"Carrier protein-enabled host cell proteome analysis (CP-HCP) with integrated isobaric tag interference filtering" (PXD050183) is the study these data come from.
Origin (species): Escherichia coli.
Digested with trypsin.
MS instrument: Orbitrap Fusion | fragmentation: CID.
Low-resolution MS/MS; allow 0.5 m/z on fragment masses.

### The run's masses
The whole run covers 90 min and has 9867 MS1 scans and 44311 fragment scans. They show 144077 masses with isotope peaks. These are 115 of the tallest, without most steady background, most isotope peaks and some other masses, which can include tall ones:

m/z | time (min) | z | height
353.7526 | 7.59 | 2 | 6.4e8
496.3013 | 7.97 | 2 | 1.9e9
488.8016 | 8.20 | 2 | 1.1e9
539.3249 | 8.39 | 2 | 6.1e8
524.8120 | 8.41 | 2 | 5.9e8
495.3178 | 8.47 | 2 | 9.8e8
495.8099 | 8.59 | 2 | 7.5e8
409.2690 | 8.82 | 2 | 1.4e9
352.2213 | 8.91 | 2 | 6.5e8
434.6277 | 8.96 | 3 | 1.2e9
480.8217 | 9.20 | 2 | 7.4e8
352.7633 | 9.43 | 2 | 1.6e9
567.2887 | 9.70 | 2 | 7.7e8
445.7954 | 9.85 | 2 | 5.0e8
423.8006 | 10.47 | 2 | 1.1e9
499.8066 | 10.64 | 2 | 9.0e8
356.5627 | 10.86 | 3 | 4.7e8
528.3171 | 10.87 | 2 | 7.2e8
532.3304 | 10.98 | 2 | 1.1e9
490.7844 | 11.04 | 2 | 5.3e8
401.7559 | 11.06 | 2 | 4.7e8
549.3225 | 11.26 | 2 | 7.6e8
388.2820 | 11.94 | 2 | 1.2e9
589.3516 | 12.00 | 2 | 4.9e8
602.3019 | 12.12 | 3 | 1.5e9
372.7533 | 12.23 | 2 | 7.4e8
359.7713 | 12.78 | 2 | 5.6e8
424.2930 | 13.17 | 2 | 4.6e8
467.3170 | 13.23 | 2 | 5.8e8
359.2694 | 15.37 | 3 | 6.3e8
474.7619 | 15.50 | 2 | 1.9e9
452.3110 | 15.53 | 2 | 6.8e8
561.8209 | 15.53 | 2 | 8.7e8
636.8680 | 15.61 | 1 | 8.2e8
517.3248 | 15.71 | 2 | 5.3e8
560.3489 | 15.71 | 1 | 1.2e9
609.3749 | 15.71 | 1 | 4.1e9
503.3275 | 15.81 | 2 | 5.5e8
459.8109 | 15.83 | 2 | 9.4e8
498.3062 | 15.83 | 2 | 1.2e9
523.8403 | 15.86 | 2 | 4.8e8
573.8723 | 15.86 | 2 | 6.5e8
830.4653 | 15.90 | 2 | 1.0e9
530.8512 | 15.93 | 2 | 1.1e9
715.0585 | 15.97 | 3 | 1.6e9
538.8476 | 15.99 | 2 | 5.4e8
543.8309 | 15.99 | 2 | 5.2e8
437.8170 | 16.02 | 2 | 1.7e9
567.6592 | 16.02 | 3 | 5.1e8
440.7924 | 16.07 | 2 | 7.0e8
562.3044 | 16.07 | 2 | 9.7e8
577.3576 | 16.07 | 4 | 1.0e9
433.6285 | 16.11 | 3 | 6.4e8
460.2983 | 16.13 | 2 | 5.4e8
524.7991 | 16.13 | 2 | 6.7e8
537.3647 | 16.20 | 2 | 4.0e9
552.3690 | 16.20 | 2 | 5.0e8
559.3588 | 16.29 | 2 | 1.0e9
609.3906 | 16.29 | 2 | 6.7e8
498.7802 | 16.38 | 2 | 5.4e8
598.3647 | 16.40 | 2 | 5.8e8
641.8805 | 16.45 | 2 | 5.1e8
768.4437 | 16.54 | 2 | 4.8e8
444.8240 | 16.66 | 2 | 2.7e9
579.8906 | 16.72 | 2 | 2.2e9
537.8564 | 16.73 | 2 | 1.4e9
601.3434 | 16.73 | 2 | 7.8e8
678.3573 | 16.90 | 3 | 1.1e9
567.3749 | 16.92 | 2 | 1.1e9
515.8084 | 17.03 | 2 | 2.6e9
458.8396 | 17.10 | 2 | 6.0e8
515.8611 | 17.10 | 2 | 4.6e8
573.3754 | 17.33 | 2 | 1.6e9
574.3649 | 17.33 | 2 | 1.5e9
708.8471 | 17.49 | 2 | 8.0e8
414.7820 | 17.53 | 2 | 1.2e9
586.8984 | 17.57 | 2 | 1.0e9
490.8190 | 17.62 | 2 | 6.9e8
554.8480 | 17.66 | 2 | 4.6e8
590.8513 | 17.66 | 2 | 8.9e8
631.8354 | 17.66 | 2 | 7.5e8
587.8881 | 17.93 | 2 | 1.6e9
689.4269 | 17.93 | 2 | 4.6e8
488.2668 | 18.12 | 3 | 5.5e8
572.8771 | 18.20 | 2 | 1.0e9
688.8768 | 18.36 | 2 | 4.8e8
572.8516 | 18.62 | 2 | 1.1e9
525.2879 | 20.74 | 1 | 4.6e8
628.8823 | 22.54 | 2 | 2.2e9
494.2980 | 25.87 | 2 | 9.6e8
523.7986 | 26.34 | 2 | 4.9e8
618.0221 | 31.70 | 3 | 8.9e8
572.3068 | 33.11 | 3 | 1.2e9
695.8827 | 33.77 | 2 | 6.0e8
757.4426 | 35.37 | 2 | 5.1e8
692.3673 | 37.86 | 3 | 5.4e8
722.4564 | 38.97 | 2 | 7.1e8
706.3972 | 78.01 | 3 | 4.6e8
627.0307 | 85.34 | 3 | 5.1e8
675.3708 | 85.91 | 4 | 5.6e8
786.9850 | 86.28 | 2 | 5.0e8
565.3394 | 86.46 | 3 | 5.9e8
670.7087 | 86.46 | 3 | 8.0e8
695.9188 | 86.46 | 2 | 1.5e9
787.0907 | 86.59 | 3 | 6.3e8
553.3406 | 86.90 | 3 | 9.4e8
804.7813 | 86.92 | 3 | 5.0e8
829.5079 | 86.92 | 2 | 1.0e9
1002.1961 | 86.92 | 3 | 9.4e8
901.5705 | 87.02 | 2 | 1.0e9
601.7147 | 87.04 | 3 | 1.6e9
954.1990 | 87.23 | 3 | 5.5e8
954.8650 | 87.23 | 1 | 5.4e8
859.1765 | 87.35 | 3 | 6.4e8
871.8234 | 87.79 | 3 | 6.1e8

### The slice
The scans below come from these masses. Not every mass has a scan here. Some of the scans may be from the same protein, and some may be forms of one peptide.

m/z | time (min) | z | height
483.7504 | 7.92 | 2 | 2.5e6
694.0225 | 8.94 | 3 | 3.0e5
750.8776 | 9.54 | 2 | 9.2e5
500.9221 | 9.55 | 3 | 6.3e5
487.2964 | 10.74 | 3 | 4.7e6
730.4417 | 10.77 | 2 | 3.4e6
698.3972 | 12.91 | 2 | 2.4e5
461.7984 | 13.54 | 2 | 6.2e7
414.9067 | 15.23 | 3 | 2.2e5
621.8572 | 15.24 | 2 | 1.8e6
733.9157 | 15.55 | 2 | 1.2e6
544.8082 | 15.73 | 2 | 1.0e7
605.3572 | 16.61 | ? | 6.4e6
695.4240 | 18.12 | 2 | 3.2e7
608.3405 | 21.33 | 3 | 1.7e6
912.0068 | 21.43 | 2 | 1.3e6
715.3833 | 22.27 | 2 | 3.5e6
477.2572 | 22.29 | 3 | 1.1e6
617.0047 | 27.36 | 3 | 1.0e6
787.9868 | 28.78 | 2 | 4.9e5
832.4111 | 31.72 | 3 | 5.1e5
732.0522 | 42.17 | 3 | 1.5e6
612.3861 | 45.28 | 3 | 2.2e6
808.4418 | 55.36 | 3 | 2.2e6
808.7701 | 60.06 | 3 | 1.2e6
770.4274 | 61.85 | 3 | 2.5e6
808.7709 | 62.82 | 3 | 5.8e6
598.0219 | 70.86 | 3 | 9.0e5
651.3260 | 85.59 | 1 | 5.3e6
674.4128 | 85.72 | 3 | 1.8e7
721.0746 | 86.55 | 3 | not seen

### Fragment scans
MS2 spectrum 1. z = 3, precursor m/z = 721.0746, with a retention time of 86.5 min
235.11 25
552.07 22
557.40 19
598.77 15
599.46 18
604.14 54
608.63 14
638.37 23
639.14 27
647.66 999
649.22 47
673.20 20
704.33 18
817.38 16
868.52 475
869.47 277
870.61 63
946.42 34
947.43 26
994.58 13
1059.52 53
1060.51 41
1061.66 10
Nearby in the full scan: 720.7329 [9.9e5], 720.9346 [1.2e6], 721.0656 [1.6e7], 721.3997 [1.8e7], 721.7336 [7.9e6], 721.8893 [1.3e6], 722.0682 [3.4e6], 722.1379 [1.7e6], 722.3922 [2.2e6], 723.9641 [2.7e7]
Assignment: (tmt)-ITLPVDPHLEITEIADR - fairly confident, 90%
Protein: 3-octaprenyl-4-hydroxybenzoate carboxy-lyase (ubiD, P58194)
Fragment assignments:
552.07 → b8^2
557.40 → b3
638.37 → y11-H2O^2
647.66 → y11^2
704.33 → y6
817.38 → y7
868.52 → b6
869.47 → b6 13C
946.42 → y8
947.43 → y8 13C
1059.52 → y9
1060.51 → y9 13C

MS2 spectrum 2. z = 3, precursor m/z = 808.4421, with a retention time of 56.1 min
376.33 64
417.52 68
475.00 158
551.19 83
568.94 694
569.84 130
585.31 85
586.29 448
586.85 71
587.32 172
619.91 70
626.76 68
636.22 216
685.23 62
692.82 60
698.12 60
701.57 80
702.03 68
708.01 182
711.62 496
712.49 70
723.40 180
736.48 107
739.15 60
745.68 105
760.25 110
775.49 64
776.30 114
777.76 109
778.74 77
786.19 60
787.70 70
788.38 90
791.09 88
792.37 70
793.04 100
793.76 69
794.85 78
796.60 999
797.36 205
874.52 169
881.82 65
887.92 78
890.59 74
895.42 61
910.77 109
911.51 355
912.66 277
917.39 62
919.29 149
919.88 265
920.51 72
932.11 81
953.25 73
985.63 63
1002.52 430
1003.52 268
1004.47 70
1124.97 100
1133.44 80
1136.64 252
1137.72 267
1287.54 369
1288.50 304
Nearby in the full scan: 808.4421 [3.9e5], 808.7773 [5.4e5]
Assignment: (tmt)-NGDMLNQPSTPQPDIPLK(tmt) - fairly confident, 90%
Protein: Uncharacterized protein YhhA (yhhA, P0ADX7)
Fragment assignments:
376.33 → y1
568.94 → y8^2
586.29 → y3
692.82 → b11^2
711.62 → y11^2
760.25 → b5
775.49 → y12^2
796.60 → b13-H2O^2
874.52 → b6
911.51 → y6
919.88 → b15^2
1002.52 → b7
1003.52 → b7 13C
1136.64 → y8
1287.54 → b10
1288.50 → b10 13C

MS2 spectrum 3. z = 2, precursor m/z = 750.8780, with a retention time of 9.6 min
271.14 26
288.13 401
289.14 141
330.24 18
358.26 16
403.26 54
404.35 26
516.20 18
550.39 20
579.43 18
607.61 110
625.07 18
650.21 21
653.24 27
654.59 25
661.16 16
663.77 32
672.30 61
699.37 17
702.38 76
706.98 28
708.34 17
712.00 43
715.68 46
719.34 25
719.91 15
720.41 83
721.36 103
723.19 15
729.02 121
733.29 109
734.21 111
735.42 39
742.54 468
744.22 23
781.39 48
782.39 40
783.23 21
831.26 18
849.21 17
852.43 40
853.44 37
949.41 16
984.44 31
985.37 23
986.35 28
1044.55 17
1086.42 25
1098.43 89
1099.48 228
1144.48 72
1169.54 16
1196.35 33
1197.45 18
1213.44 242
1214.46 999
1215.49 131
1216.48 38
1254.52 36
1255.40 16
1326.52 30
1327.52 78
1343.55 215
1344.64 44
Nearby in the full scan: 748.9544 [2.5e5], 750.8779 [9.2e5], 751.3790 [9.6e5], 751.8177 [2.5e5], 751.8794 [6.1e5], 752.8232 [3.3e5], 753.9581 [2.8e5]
Assignment: (tmt)-QGTHQAMDDIR - confident, 99%
Protein: Oligoribonuclease (orn, Q8XDP0)
Fragment assignments:
271.14 → y2-NH3
288.13 → y2
403.26 → y3
607.61 → b9^2
653.24 → b4
702.38 → y6-H2O
720.41 → y6
781.39 → b5
852.43 → b6
1086.42 → y9
1098.43 → b8
1196.35 → b9-NH3
1197.45 → b9-NH3 13C
1213.44 → b9
1326.52 → b10

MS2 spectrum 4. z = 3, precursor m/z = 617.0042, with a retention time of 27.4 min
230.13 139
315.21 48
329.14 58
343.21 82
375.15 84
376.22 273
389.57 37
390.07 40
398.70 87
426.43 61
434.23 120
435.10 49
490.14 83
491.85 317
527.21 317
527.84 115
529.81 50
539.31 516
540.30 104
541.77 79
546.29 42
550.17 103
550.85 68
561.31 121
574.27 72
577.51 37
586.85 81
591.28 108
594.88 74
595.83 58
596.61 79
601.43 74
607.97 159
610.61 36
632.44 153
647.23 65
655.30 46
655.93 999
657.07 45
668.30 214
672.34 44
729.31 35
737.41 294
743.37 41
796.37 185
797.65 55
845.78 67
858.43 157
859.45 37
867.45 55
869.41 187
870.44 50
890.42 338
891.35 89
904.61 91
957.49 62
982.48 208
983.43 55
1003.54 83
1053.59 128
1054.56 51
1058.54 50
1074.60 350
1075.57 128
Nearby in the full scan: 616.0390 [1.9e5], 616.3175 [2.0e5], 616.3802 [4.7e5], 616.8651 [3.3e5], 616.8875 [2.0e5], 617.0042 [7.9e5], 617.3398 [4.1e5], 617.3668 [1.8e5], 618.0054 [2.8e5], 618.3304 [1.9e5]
Assignment: (tmt)-YFNSQIAQEYK(tmt) - confident, 99%
Protein: 5'-deoxynucleotidase YfbR (yfbR, Q8XCV3)
Fragment assignments:
376.22 → y1
398.70 → y4^2
434.23 → y5^2
491.85 → b6^2
527.21 → b7^2
539.31 → y2
591.28 → b8^2
655.30 → y9^2
655.93 → b9^2
668.30 → y3
737.41 → b10^2
796.37 → y4
867.45 → y5
869.41 → b5
870.44 → b5 13C
982.48 → b6
983.43 → b6 13C
1053.59 → b7
1054.56 → b7 13C

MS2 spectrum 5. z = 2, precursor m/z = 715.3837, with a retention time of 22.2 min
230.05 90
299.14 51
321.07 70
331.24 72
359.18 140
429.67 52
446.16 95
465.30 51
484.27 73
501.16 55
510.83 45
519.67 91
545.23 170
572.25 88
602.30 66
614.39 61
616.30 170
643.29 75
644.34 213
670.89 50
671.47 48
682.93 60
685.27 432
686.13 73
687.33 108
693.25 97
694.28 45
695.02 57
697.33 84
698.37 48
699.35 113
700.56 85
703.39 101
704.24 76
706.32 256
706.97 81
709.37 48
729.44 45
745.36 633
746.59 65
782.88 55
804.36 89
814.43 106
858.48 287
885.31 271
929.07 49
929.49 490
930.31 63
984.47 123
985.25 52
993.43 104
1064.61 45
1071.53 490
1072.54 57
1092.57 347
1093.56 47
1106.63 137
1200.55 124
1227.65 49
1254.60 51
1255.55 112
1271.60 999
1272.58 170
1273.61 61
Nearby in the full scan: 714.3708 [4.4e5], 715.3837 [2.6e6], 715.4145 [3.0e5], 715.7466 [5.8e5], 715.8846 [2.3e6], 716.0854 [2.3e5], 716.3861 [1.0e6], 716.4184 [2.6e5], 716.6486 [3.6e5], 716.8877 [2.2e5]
Assignment: (tmt)-ESVAELAYYR - confident, 99%
Protein: Oligoribonuclease (orn, Q8XDP0)
Fragment assignments:
321.07 → y2-NH3
331.24 → a1
359.18 → b1
446.16 → b2
501.16 → y3
545.23 → b3
572.25 → y4
616.30 → b4
685.27 → y5
686.13 → y5 13C
706.32 → p-H2O^2
745.36 → b5
814.43 → y6
858.48 → b6
885.31 → y7
929.49 → b7
930.31 → b7 13C
984.47 → y8
1064.61 → a8
1071.53 → y9
1072.54 → y9 13C
1092.57 → b8
1093.56 → b8 13C
1227.65 → a9
1255.55 → b9

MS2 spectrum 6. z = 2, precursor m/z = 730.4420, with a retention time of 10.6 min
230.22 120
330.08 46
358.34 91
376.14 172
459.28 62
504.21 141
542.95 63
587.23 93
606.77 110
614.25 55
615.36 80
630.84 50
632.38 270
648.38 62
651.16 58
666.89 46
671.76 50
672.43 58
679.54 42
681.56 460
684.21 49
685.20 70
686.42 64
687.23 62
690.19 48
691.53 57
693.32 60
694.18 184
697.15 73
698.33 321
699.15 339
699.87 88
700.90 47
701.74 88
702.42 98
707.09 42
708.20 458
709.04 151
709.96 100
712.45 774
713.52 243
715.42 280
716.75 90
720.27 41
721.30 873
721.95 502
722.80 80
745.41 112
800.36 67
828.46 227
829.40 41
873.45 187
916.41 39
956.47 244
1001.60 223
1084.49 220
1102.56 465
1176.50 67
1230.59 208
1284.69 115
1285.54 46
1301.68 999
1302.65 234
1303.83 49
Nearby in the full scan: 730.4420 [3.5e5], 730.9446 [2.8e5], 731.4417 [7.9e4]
Assignment: (tmt)-QTQQIQQK(tmt) - confident, 99%
Protein: Uncharacterized protein YhhA (yhhA, P0ADX7)
Fragment assignments:
330.08 → a1
358.34 → b1 or y1-H2O
376.14 → y1
459.28 → b2
504.21 → y2
587.23 → b3
614.25 → y3-H2O
615.36 → y3-NH3
632.38 → y3
698.33 → b4-NH3
715.42 → b4
721.30 → p-H2O^2
745.41 → y4
800.36 → a5
828.46 → b5
829.40 → b5 13C
873.45 → y5
956.47 → b6
1001.60 → y6
1084.49 → b7
1102.56 → y7

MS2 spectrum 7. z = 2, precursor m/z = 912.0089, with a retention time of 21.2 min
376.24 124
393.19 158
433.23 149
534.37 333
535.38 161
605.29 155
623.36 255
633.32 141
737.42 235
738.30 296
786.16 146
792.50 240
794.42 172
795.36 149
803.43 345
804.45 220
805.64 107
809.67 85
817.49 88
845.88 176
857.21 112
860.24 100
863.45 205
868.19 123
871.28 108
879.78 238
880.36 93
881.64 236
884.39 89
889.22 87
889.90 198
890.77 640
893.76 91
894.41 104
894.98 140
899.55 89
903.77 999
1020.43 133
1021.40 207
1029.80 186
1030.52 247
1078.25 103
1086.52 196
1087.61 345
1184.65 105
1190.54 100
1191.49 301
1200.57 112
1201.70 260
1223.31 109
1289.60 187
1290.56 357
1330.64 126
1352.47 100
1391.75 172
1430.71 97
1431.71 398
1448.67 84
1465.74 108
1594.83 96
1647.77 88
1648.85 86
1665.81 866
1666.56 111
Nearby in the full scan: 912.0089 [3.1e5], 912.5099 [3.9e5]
Assignment: (tmt)-YTENGPEGLVTGK(tmt) - confident, 99%
Protein: FMN-dependent NADH:quinone oxidoreductase (azoR, Q8X9S9)
Fragment assignments:
376.24 → y1
393.19 → b1
433.23 → y2
534.37 → y3
605.29 → b3-H2O
623.36 → b3
633.32 → y4
737.42 → b4
794.42 → b5
803.43 → y6
804.45 → y6 13C
1020.43 → b7
1029.80 → y8
1086.52 → y9
1190.54 → b9
1200.57 → y10
1289.60 → b10
1430.71 → y12 or b12-NH3

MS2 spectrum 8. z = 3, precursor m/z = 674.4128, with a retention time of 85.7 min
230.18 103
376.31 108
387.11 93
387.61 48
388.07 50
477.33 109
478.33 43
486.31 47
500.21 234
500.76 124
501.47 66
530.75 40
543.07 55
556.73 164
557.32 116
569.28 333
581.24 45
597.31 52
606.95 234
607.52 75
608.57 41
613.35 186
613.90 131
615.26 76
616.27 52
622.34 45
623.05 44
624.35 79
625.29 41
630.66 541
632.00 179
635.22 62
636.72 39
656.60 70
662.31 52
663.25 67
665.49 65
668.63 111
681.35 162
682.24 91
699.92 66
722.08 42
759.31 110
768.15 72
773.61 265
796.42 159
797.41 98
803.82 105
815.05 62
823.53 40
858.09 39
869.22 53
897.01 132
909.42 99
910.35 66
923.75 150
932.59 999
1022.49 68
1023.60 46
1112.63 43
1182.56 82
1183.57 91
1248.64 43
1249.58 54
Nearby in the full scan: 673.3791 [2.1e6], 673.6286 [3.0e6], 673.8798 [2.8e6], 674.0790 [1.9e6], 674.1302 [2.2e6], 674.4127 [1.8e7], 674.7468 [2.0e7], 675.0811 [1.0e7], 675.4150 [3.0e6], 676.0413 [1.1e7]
Assignment: (tmt)-WK(tmt)PEILDGFTK(tmt) - confident, 99%
Protein: Oligoribonuclease (orn, Q8XDP0)
Fragment assignments:
376.31 → y1
387.11 → b2^2
477.33 → y2
478.33 → y2 13C
500.21 → b4^2
556.73 → b5^2
613.35 → b6^2
624.35 → y3
625.29 → y3 13C
668.63 → p-H2O^3
681.35 → y4
682.24 → y4 13C
773.61 → b2
796.42 → y5
797.41 → y5 13C
803.82 → y10^2
823.53 → b10^2
909.42 → y6
910.35 → y6 13C
1022.49 → y7
1023.60 → y7 13C
1112.63 → b5
1248.64 → y9

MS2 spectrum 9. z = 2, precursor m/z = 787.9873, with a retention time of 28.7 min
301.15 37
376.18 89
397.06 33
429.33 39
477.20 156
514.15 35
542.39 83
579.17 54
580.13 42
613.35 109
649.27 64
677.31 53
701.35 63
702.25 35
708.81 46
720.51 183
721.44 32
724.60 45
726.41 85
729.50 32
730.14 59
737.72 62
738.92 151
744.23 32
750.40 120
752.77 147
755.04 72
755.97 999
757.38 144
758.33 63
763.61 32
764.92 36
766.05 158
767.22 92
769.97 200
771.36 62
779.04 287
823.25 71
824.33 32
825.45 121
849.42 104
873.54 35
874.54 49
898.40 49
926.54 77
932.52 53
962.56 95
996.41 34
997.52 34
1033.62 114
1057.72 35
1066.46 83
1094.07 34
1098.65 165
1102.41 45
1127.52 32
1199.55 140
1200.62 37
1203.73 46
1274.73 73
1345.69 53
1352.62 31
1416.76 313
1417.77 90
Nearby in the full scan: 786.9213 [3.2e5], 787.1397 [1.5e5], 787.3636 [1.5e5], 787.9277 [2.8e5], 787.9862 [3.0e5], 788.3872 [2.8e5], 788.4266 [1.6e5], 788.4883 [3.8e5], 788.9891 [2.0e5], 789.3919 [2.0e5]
Assignment: (tmt)-AAGIAIVTGDTK(tmt) - confident, 99%
Protein: Carbamoyl dehydratase HypE (hypE, P24193)
Fragment assignments:
301.15 → b1
376.18 → y1
429.33 → b3
477.20 → y2
542.39 → b4
613.35 → b5
649.27 → y4
726.41 → b6
750.40 → y5
779.04 → p-H2O^2
825.45 → b7
849.42 → y6
926.54 → b8
962.56 → y7
1033.62 → y8
1098.65 → b10
1199.55 → b11
1200.62 → b11 13C
1203.73 → y10
1274.73 → y11

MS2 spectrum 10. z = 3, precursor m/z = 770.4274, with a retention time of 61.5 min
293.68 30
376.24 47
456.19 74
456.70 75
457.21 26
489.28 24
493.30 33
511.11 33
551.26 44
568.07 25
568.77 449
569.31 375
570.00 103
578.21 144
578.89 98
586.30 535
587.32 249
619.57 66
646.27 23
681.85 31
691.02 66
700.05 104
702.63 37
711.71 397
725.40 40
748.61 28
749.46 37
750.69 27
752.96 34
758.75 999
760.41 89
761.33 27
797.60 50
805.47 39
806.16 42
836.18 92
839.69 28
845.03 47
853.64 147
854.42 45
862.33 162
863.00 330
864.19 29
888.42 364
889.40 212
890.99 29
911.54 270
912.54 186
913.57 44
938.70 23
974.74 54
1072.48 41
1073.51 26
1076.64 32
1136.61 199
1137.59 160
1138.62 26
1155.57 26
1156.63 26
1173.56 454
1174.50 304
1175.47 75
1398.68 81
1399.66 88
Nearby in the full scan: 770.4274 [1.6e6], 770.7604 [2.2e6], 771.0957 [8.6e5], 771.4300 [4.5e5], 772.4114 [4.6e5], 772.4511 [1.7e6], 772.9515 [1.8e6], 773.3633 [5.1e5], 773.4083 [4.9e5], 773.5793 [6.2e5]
Compared with scan 2, the neutral mass is about 114.04 Da lighter. The peaks in common include scan 2's y1, y3, y6, y8, y8^2 and y11^2. Shifted by that mass: that scan's b5 to 646.27 (b4 here), b6 to 760.41 (b5 here), b7 to 888.42 (b6 here), b10 to 1173.56 (b9 here).
Assignment: (tmt)-GDMLNQPSTPQPDIPLK(tmt) - confident, 99%
Protein: Uncharacterized protein YhhA (yhhA, P0ADX7)
Fragment assignments:
293.68 → y3^2
376.24 → y1
489.28 → y2
568.77 → y8^2
578.21 → b9-H2O^2
586.30 → y3
619.57 → y9^2
646.27 → b4
700.05 → b11^2
711.71 → y11^2
760.41 → b5
761.33 → b5 13C
853.64 → b14-H2O^2
862.33 → b14^2
888.42 → b6
889.40 → b6 13C
911.54 → y6
912.54 → y6 13C
1072.48 → b8
1073.51 → b8 13C
1136.61 → y8
1137.59 → y8 13C
1155.57 → b9-H2O
1173.56 → b9
1174.50 → b9 13C
1398.68 → b11
1399.66 → b11 13C

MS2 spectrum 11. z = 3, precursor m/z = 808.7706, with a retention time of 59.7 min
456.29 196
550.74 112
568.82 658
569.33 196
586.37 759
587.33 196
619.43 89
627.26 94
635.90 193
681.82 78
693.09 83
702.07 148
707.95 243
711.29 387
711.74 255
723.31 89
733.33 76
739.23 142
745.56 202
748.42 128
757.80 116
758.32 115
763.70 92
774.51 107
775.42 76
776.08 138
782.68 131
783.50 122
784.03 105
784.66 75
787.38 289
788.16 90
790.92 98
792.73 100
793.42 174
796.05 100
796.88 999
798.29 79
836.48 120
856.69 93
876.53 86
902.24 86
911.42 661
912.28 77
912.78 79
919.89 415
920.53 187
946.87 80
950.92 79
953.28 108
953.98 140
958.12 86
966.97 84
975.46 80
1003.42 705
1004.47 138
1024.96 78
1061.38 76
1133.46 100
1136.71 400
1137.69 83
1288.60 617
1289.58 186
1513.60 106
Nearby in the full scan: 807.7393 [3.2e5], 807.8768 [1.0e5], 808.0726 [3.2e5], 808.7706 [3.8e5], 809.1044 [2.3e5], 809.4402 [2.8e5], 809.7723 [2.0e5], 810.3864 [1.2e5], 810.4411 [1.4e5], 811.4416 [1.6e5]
Against scan 2, this peptide measures about 0.99 Da heavier. The peaks in common include that scan's b15^2, y3, y6, y8, y8^2 and y11^2.
Assignment: (tmt)-N(deam)GDMLNQPSTPQPDIPLK(tmt) - leaning, 70%; (tmt)-NGDMLN(deam)QPSTPQPDIPLK(tmt) - doubtful, 15%; (tmt)-NGDMLNQ(deam)PSTPQPDIPLK(tmt) - doubtful, 5%
These differ only in where the modification sits.
Protein: Uncharacterized protein YhhA (yhhA, P0ADX7)
Fragment assignments, taking the likeliest candidate:
456.29 → y6^2
568.82 → y8^2
586.37 → y3
587.33 → y3 13C
619.43 → y9^2
635.90 → b10-H2O^2
711.29 → y11^2
733.33 → a5
748.42 → b12-H2O^2
757.80 → b12^2
796.88 → b13-H2O^2
911.42 → y6
912.28 → y6 13C
919.89 → b15^2
975.46 → a7
1003.42 → b7
1004.47 → b7 13C
1024.96 → b17^2
1136.71 → y8
1137.69 → y8 13C
1288.60 → b10
1289.58 → b10 13C
1513.60 → b12

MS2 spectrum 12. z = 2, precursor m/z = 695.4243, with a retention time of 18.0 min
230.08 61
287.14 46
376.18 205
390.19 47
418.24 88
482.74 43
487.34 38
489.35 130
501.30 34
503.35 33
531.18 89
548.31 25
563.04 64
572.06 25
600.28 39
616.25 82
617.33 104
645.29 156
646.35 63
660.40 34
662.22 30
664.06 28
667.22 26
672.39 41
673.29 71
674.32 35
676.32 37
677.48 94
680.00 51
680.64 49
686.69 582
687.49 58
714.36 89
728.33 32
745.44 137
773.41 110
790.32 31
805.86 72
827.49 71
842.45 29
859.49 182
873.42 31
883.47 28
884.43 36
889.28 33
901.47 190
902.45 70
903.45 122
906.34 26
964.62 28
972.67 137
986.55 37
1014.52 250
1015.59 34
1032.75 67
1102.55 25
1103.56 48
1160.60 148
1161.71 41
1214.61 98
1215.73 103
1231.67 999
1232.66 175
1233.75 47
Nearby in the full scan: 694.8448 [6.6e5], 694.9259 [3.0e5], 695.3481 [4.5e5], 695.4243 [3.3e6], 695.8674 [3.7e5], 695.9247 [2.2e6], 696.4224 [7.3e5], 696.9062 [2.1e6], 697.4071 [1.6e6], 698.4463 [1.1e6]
Assignment: (tmt)-GMLNQQLK(tmt) - confident, 99%
Protein: Uncharacterized protein YhhA (yhhA, P0ADX7)
Fragment assignments:
287.14 → b1
376.18 → y1
390.19 → a2
418.24 → b2
489.35 → y2
503.35 → a3
531.18 → b3
600.28 → y3-NH3
617.33 → y3
645.29 → b4
646.35 → b4 13C
686.69 → p-H2O^2
728.33 → y4-NH3
745.44 → y4
773.41 → b5
842.45 → y5-NH3
859.49 → y5
873.42 → a6
883.47 → b6-H2O
884.43 → b6-NH3
901.47 → b6
902.45 → b6 13C
972.67 → y6
986.55 → a7
1014.52 → b7
1015.59 → b7 13C
1103.56 → y7

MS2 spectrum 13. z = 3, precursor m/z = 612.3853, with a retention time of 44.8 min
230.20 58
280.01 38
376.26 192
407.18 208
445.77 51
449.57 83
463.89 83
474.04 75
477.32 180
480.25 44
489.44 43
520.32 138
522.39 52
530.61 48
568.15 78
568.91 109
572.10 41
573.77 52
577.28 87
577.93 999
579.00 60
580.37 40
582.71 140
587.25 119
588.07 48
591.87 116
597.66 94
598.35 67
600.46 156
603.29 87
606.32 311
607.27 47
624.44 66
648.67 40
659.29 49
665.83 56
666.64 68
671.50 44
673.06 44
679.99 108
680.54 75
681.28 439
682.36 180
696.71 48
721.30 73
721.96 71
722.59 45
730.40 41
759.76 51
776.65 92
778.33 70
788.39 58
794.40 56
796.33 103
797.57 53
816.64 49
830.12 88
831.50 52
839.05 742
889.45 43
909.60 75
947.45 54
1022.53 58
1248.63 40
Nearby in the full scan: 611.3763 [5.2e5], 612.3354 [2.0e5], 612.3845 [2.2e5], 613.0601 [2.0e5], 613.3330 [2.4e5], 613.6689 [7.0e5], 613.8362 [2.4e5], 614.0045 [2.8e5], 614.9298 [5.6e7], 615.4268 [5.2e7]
Against scan 8, the neutral mass is about 186.08 Da lighter. The peaks in common include that scan's y1, y2, y3, y4, y5, y7 and y9. Moved by the same mass, divided by the ion's charge: scan 8's b2 to 587.25 (b1 here), b4^2 to 407.18 (b3^2 here), b5^2 to 463.89 (b4^2 here), b6^2 to 520.32 (b5^2 here), b10^2 to 730.40 (b9^2 here).
Assignment: (tmt)-K(tmt)PEILDGFTK(tmt) - confident, 99%
Protein: Oligoribonuclease (orn, Q8XDP0)
Fragment assignments:
376.26 → y1
407.18 → b3^2
463.89 → b4^2
477.32 → y2
520.32 → b5^2
568.91 → b6-H2O^2
577.93 → b6^2
587.25 → b1
588.07 → b1 13C
597.66 → b7-H2O^2 or b7-NH3^2
624.44 → y3
679.99 → b8^2
681.28 → y4
682.36 → y4 13C
730.40 → b9^2
796.33 → y5
1022.53 → y7
1248.63 → y9

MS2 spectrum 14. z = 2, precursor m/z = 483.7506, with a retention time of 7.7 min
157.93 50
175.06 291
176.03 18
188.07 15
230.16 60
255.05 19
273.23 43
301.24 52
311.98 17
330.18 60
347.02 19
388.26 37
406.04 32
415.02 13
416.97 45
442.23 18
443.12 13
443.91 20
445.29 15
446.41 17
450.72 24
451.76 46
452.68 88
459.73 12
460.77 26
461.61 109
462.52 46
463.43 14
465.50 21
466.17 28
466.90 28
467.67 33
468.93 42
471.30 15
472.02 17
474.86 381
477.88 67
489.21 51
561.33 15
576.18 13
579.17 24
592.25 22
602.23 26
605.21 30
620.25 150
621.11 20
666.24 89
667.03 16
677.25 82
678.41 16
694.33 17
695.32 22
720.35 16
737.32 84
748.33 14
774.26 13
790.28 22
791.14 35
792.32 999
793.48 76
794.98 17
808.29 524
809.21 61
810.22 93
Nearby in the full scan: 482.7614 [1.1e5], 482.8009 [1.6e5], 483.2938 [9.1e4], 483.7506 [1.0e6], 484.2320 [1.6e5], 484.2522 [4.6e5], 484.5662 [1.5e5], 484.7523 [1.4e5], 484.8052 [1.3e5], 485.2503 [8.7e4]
Assignment: (tmt)-ASTMGDR - confident, 99%
Protein: Oligoribonuclease (orn, Q8XDP0)
Fragment assignments:
175.06 → y1
273.23 → a1
301.24 → b1
330.18 → y3-NH3
388.26 → b2
474.86 → p-H2O^2
489.21 → b3
579.17 → y5
592.25 → a4
602.23 → b4-H2O
620.25 → b4
621.11 → b4 13C
666.24 → y6
677.25 → b5
678.41 → b5 13C
792.32 → b6
793.48 → b6 13C

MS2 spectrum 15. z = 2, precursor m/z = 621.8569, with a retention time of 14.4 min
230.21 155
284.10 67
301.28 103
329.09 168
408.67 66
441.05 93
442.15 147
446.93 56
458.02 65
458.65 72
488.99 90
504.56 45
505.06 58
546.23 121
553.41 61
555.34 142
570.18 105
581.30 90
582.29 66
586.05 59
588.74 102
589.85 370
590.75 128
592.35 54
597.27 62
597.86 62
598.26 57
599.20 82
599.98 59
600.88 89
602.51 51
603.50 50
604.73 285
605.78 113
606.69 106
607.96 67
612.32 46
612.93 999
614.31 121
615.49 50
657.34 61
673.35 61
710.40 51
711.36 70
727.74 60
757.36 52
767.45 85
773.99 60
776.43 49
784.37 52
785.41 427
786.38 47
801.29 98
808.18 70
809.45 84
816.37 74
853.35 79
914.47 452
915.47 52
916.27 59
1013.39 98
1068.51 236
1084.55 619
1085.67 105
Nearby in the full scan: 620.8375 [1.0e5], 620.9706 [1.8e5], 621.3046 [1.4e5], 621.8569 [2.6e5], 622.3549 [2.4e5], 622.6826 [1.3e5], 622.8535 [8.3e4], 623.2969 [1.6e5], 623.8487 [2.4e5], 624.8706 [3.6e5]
Assignment: (tmt)-VLQSQPGER - confident, 99%
Protein: Uncharacterized protein YhhA (yhhA, P0ADX7)
Fragment assignments:
301.28 → a1
329.09 → b1
441.05 → y4-NH3
442.15 → b2
553.41 → b3-NH3
570.18 → b3
612.93 → p-H2O^2
657.34 → b4
673.35 → y6
757.36 → a5
767.45 → b5-H2O
784.37 → y7-NH3
785.41 → b5
786.38 → b5 13C
801.29 → y7
914.47 → y8
915.47 → y8 13C
1068.51 → b8

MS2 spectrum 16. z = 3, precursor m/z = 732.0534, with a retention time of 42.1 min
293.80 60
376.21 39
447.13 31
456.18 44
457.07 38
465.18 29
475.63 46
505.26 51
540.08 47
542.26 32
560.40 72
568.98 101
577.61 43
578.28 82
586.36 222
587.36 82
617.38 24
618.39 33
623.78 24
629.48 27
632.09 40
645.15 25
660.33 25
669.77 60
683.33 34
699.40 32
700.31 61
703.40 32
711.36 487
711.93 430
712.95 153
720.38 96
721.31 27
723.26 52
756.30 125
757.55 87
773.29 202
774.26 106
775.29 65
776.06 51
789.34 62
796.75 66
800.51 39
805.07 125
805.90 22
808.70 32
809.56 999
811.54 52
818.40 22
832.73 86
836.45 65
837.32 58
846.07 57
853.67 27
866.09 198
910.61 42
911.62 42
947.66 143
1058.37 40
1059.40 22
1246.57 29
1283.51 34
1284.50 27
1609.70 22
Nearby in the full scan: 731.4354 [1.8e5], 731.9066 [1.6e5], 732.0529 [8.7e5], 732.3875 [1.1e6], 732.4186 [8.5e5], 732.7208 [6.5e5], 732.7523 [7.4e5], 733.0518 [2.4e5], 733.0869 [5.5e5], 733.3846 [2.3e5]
Compared with scan 2, this peptide measures about 229.17 Da lighter. Recurring here: that scan's y1, y3, y6, y8^2 and y11^2. Moved by the same mass, divided by the ion's charge: that scan's b6 to 645.15, b7 to 773.29, b10 to 1058.37, b11^2 to 578.28, b15^2 to 805.07.
Assignment: NGDMLNQPSTPQPDIPLK(tmt) - fairly confident, 90%
Protein: Uncharacterized protein YhhA (yhhA, P0ADX7)
Fragment assignments:
293.80 → y3^2
376.21 → y1
568.98 → y8^2
578.28 → b11^2
586.36 → y3
587.36 → y3 13C
645.15 → b6
699.40 → y4
711.36 → y11^2
756.30 → b7-NH3
773.29 → b7
774.26 → b7 13C
805.07 → b15^2
832.73 → y13^2
911.62 → y6
1058.37 → b10
1059.40 → b10 13C
1283.51 → b12
1284.50 → b12 13C

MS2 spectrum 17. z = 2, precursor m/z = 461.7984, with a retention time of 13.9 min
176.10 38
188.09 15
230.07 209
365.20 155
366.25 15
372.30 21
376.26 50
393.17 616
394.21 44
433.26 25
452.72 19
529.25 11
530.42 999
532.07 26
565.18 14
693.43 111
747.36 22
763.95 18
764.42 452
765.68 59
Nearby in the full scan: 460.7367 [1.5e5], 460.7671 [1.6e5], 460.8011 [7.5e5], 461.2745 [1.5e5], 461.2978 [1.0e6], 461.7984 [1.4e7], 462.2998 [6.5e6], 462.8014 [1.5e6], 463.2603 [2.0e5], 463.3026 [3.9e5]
Assignment: unidentified

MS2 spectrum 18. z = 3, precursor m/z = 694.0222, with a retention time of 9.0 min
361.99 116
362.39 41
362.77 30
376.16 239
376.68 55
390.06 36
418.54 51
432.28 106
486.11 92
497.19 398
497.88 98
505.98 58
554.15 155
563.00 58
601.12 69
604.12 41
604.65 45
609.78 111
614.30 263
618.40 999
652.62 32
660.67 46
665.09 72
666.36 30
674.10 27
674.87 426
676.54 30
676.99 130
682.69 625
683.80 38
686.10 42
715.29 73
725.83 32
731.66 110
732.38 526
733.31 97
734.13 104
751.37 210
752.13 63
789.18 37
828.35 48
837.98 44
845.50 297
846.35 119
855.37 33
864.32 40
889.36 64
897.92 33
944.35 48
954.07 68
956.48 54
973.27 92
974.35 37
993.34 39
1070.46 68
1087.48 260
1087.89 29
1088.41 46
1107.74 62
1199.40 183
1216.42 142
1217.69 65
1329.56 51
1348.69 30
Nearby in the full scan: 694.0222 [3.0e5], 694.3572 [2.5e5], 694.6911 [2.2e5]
Assignment: (tmt)-QQQHLENQINNNSQR - confident, 99%
Protein: Uncharacterized protein YhhA (yhhA, P0ADX7)
Fragment assignments:
376.16 → b4^2
390.06 → y3
486.11 → b2 or y4-H2O
497.19 → b6^2
554.15 → b7^2
609.78 → b8-NH3^2 or b8-H2O^2
614.30 → b3
618.40 → y5 or b8^2
674.87 → b9^2
715.29 → y6-NH3
731.66 → b10^2
732.38 → y6
734.13 → y12^2
751.37 → b4
845.50 → y7
846.35 → y7 13C
864.32 → b5
889.36 → b13^2
973.27 → y8
974.35 → y8 13C
1087.48 → y9
1216.42 → y10
1329.56 → y11
1348.69 → b9

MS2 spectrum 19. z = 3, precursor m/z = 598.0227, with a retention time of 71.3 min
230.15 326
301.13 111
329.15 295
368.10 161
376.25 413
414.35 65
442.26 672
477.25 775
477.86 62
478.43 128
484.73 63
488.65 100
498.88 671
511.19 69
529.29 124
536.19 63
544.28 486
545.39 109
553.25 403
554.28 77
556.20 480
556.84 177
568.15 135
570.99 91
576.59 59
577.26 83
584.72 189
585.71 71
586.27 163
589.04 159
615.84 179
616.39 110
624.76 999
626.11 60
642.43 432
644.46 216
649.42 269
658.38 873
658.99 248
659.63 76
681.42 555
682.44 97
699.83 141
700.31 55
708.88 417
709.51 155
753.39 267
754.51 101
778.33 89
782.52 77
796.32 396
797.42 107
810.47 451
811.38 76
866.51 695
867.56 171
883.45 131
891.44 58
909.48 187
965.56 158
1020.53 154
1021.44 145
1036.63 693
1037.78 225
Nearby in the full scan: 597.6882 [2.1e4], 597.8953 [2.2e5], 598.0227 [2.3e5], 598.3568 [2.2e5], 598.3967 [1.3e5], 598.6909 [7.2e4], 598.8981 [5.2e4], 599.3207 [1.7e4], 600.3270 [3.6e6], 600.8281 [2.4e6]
Relative to scan 8, this peptide measures about 229.17 Da lighter. The peaks in common include that scan's y1, y2, y4, y5 and y6. Moved by the same mass, divided by the ion's charge: that scan's b2 to 544.28, b5 to 883.45, b5^2 to 442.26, b6^2 to 498.88, b10^2 to 708.88.
Assignment: WK(tmt)PEILDGFTK(tmt) - confident, 98%
Protein: Oligoribonuclease (orn, Q8XDP0)
Fragment assignments:
376.25 → y1
442.26 → b5^2
477.25 → y2
498.88 → b6^2
536.19 → y10^3
544.28 → b2
545.39 → b2 13C
556.20 → b7^2
584.72 → b8^2
615.84 → y9-H2O^2
624.76 → y9^2
649.42 → b9-H2O^2
658.38 → b9^2
681.42 → y4
682.44 → y4 13C
699.83 → b10-H2O^2
708.88 → b10^2
753.39 → b4-NH3
754.51 → b4-NH3 13C
796.32 → y5
797.42 → y5 13C
883.45 → b5
891.44 → y6-H2O
909.48 → y6

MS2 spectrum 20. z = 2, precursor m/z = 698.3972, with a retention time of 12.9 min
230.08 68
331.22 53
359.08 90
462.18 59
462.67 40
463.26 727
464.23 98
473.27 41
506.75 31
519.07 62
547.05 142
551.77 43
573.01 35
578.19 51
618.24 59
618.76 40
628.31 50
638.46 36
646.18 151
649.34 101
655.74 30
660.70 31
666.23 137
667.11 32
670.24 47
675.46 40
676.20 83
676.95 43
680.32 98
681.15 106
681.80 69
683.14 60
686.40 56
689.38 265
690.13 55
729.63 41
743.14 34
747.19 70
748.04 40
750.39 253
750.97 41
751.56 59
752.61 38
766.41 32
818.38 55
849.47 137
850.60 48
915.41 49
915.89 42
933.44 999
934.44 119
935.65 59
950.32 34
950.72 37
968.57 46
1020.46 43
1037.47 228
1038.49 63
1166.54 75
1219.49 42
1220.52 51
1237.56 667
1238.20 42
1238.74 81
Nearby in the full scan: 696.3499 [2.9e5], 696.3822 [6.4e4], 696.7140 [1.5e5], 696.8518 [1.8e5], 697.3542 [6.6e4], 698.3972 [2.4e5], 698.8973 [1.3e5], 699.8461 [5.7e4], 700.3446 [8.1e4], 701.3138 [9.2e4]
Assignment: (tmt)-ESTVTADSK(tmt) - confident, 99%
Protein: Alpha-ketoglutarate permease (kgtP, P0AEX3)
Fragment assignments:
331.22 → a1
359.08 → b1
463.26 → y2
464.23 → y2 13C
547.05 → b3
578.19 → y3
628.31 → b4-H2O
646.18 → b4
649.34 → y4
689.38 → p-H2O^2
750.39 → y5
818.38 → b6
849.47 → y6
850.60 → y6 13C
915.41 → b7-H2O
933.44 → b7
934.44 → b7 13C
1037.47 → y8
1038.49 → y8 13C

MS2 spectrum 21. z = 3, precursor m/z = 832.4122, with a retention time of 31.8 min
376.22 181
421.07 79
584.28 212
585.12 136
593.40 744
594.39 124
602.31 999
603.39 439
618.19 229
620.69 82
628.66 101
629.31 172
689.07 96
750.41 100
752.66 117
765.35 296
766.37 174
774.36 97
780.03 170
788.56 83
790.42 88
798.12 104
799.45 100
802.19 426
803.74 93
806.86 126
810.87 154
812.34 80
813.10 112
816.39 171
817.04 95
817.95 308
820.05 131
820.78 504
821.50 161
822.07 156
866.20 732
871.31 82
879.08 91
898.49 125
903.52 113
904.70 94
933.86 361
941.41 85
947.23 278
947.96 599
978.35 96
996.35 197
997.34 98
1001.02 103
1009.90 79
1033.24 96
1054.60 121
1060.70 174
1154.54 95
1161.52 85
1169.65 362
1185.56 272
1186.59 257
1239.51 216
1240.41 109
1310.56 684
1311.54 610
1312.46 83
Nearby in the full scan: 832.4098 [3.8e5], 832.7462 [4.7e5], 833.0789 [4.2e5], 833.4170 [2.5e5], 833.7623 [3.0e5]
Assignment: (tmt)-TGMGGFSEGWAPGEHYPEK(tmt) - fairly confident, 90%
Protein: Glucans biosynthesis protein D (mdoD, P40120)
Fragment assignments:
376.22 → y1
584.28 → y3-H2O
593.40 → y8^2
602.31 → y3
603.39 → y3 13C
629.31 → y9^2
750.41 → y11^2
765.35 → y4
766.37 → y4 13C
866.20 → b15^2
978.35 → b8-H2O
996.35 → b8 or b17^2
1054.60 → y17^2
1060.70 → b18^2
1185.56 → y8
1186.59 → y8 13C
1239.51 → b10
1240.41 → b10 13C
1310.56 → b11
1311.54 → b11 13C

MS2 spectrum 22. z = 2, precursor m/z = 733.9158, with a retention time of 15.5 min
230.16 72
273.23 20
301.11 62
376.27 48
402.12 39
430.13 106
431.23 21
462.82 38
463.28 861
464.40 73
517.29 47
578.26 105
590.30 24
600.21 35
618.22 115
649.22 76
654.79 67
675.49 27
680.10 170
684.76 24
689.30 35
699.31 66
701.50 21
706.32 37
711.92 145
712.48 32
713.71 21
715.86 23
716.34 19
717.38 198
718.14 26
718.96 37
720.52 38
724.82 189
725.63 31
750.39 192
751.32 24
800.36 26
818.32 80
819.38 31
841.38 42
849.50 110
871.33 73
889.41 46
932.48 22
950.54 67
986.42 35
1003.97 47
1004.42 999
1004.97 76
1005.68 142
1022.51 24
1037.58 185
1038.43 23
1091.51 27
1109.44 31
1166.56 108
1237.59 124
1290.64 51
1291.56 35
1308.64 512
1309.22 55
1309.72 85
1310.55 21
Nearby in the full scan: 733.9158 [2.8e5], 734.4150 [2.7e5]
Relative to scan 20, this peptide measures about 71.04 Da heavier. The peaks in common include that scan's y2, y3, y4, y5, y6 and y8. Moved by the same mass: scan 20's b1 to 430.13 (b2 here), b3 to 618.22 (b4 here), b4 to 717.38 (b5 here), b6 to 889.41 (b7 here), b7 to 1004.42 (b8 here).
Assignment: (tmt)-AESTVTADSK(tmt) - confident, 99%
Protein: Alpha-ketoglutarate permease (kgtP, P0AEX3)
Fragment assignments:
273.23 → a1
301.11 → b1
376.27 → y1
430.13 → b2
431.23 → b2 13C
463.28 → y2
464.40 → y2 13C
517.29 → b3
578.26 → y3
590.30 → a4
600.21 → b4-H2O
618.22 → b4
649.22 → y4
699.31 → b5-H2O
717.38 → b5
724.82 → p-H2O^2
750.39 → y5
751.32 → y5 13C
800.36 → b6-H2O
818.32 → b6
819.38 → b6 13C
849.50 → y6
889.41 → b7
932.48 → y7-H2O
950.54 → y7
986.42 → b8-H2O
1004.42 → b8
1037.58 → y8
1038.43 → y8 13C
1091.51 → b9
1166.56 → y9

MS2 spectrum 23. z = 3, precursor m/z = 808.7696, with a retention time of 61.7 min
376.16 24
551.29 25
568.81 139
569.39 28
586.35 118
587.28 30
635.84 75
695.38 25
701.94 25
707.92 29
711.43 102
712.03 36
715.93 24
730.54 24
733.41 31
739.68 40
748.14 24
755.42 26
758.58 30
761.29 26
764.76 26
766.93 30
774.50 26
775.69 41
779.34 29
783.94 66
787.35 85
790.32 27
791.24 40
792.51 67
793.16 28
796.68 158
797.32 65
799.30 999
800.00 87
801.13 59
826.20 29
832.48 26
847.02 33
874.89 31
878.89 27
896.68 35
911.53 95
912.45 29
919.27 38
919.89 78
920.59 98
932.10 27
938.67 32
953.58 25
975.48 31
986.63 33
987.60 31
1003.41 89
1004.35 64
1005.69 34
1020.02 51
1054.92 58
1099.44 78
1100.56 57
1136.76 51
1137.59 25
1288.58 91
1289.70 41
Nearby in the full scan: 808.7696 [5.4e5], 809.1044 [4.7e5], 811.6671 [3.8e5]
Relative to scan 2, the neutral mass is about 0.98 Da heavier. The peaks in common include that scan's b15^2, y1, y3, y6, y8, y8^2 and y11^2.
Assignment: (tmt)-N(deam)GDMLNQPSTPQPDIPLK(tmt) - leaning, 80%
Protein: Uncharacterized protein YhhA (yhhA, P0ADX7), if the peptide is right
Fragment assignments:
376.16 → y1
568.81 → y8^2
586.35 → y3
587.28 → y3 13C
711.43 → y11^2
761.29 → b5
832.48 → y13^2
911.53 → y6
912.45 → y6 13C
919.89 → b15^2
1003.41 → b7
1004.35 → b7 13C
1136.76 → y8
1137.59 → y8 13C
1288.58 → b10
1289.70 → b10 13C

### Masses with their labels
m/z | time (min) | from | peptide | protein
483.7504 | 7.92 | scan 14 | (tmt)-ASTMGDR | orn
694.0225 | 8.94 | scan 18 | (tmt)-QQQHLENQINNNSQR | yhhA
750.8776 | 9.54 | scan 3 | (tmt)-QGTHQAMDDIR | orn
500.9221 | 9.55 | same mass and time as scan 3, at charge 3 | (tmt)-QGTHQAMDDIR | orn
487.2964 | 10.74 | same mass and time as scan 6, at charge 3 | (tmt)-QTQQIQQK(tmt) | yhhA
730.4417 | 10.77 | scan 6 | (tmt)-QTQQIQQK(tmt) | yhhA
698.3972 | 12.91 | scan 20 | (tmt)-ESTVTADSK(tmt) | kgtP
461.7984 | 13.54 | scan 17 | no label | -
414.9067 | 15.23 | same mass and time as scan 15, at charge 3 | (tmt)-VLQSQPGER | yhhA
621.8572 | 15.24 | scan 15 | (tmt)-VLQSQPGER | yhhA
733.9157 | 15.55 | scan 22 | (tmt)-AESTVTADSK(tmt) | kgtP
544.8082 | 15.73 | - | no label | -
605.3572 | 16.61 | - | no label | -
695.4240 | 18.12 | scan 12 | (tmt)-GMLNQQLK(tmt) | yhhA
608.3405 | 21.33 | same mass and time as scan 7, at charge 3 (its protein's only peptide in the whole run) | (tmt)-YTENGPEGLVTGK(tmt) | azoR (rests on one peptide)
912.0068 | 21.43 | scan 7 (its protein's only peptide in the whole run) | (tmt)-YTENGPEGLVTGK(tmt) | azoR (rests on one peptide)
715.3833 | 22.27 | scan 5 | (tmt)-ESVAELAYYR | orn
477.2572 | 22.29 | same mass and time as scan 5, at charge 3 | (tmt)-ESVAELAYYR | orn
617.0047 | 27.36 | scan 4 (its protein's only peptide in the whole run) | (tmt)-YFNSQIAQEYK(tmt) | yfbR (rests on one peptide)
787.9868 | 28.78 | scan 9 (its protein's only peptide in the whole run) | (tmt)-AAGIAIVTGDTK(tmt) | hypE (rests on one peptide)
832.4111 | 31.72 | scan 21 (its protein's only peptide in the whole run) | (tmt)-TGMGGFSEGWAPGEHYPEK(tmt) | mdoD (rests on one peptide)
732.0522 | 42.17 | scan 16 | NGDMLNQPSTPQPDIPLK(tmt) | yhhA
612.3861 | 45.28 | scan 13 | (tmt)-K(tmt)PEILDGFTK(tmt) | orn
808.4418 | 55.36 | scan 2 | (tmt)-NGDMLNQPSTPQPDIPLK(tmt) | yhhA
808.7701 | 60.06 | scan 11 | (tmt)-N(deam)GDMLNQPSTPQPDIPLK(tmt) (site uncertain) | yhhA
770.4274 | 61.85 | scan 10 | (tmt)-GDMLNQPSTPQPDIPLK(tmt) | yhhA
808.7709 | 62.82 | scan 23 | (tmt)-N(deam)GDMLNQPSTPQPDIPLK(tmt) (uncertain) | yhhA, if the peptide is right
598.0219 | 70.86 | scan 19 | WK(tmt)PEILDGFTK(tmt) | orn
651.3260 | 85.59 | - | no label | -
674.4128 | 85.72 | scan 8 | (tmt)-WK(tmt)PEILDGFTK(tmt) | orn
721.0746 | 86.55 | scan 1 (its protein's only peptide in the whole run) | (tmt)-ITLPVDPHLEITEIADR | ubiD (rests on one peptide)

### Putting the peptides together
- Scans 2, 6, 10, 11, 12, 15, 16 and 18: 6 peptides of Uncharacterized protein YhhA (yhhA, P0ADX7). These scans cover residues 44-59, 65-88 and 125-142 of its 146 residues. Scan 23 may belong here too.
- Scans 3, 5, 8, 13, 14 and 19: 5 peptides of Oligoribonuclease (orn, Q8XDP0). These scans cover residues 77-83 and 144-175 of its 181 residues.
- Scans 20 and 22: 2 peptides of Alpha-ketoglutarate permease (kgtP, P0AEX3). These scans cover residues 2-11 of its 432 residues.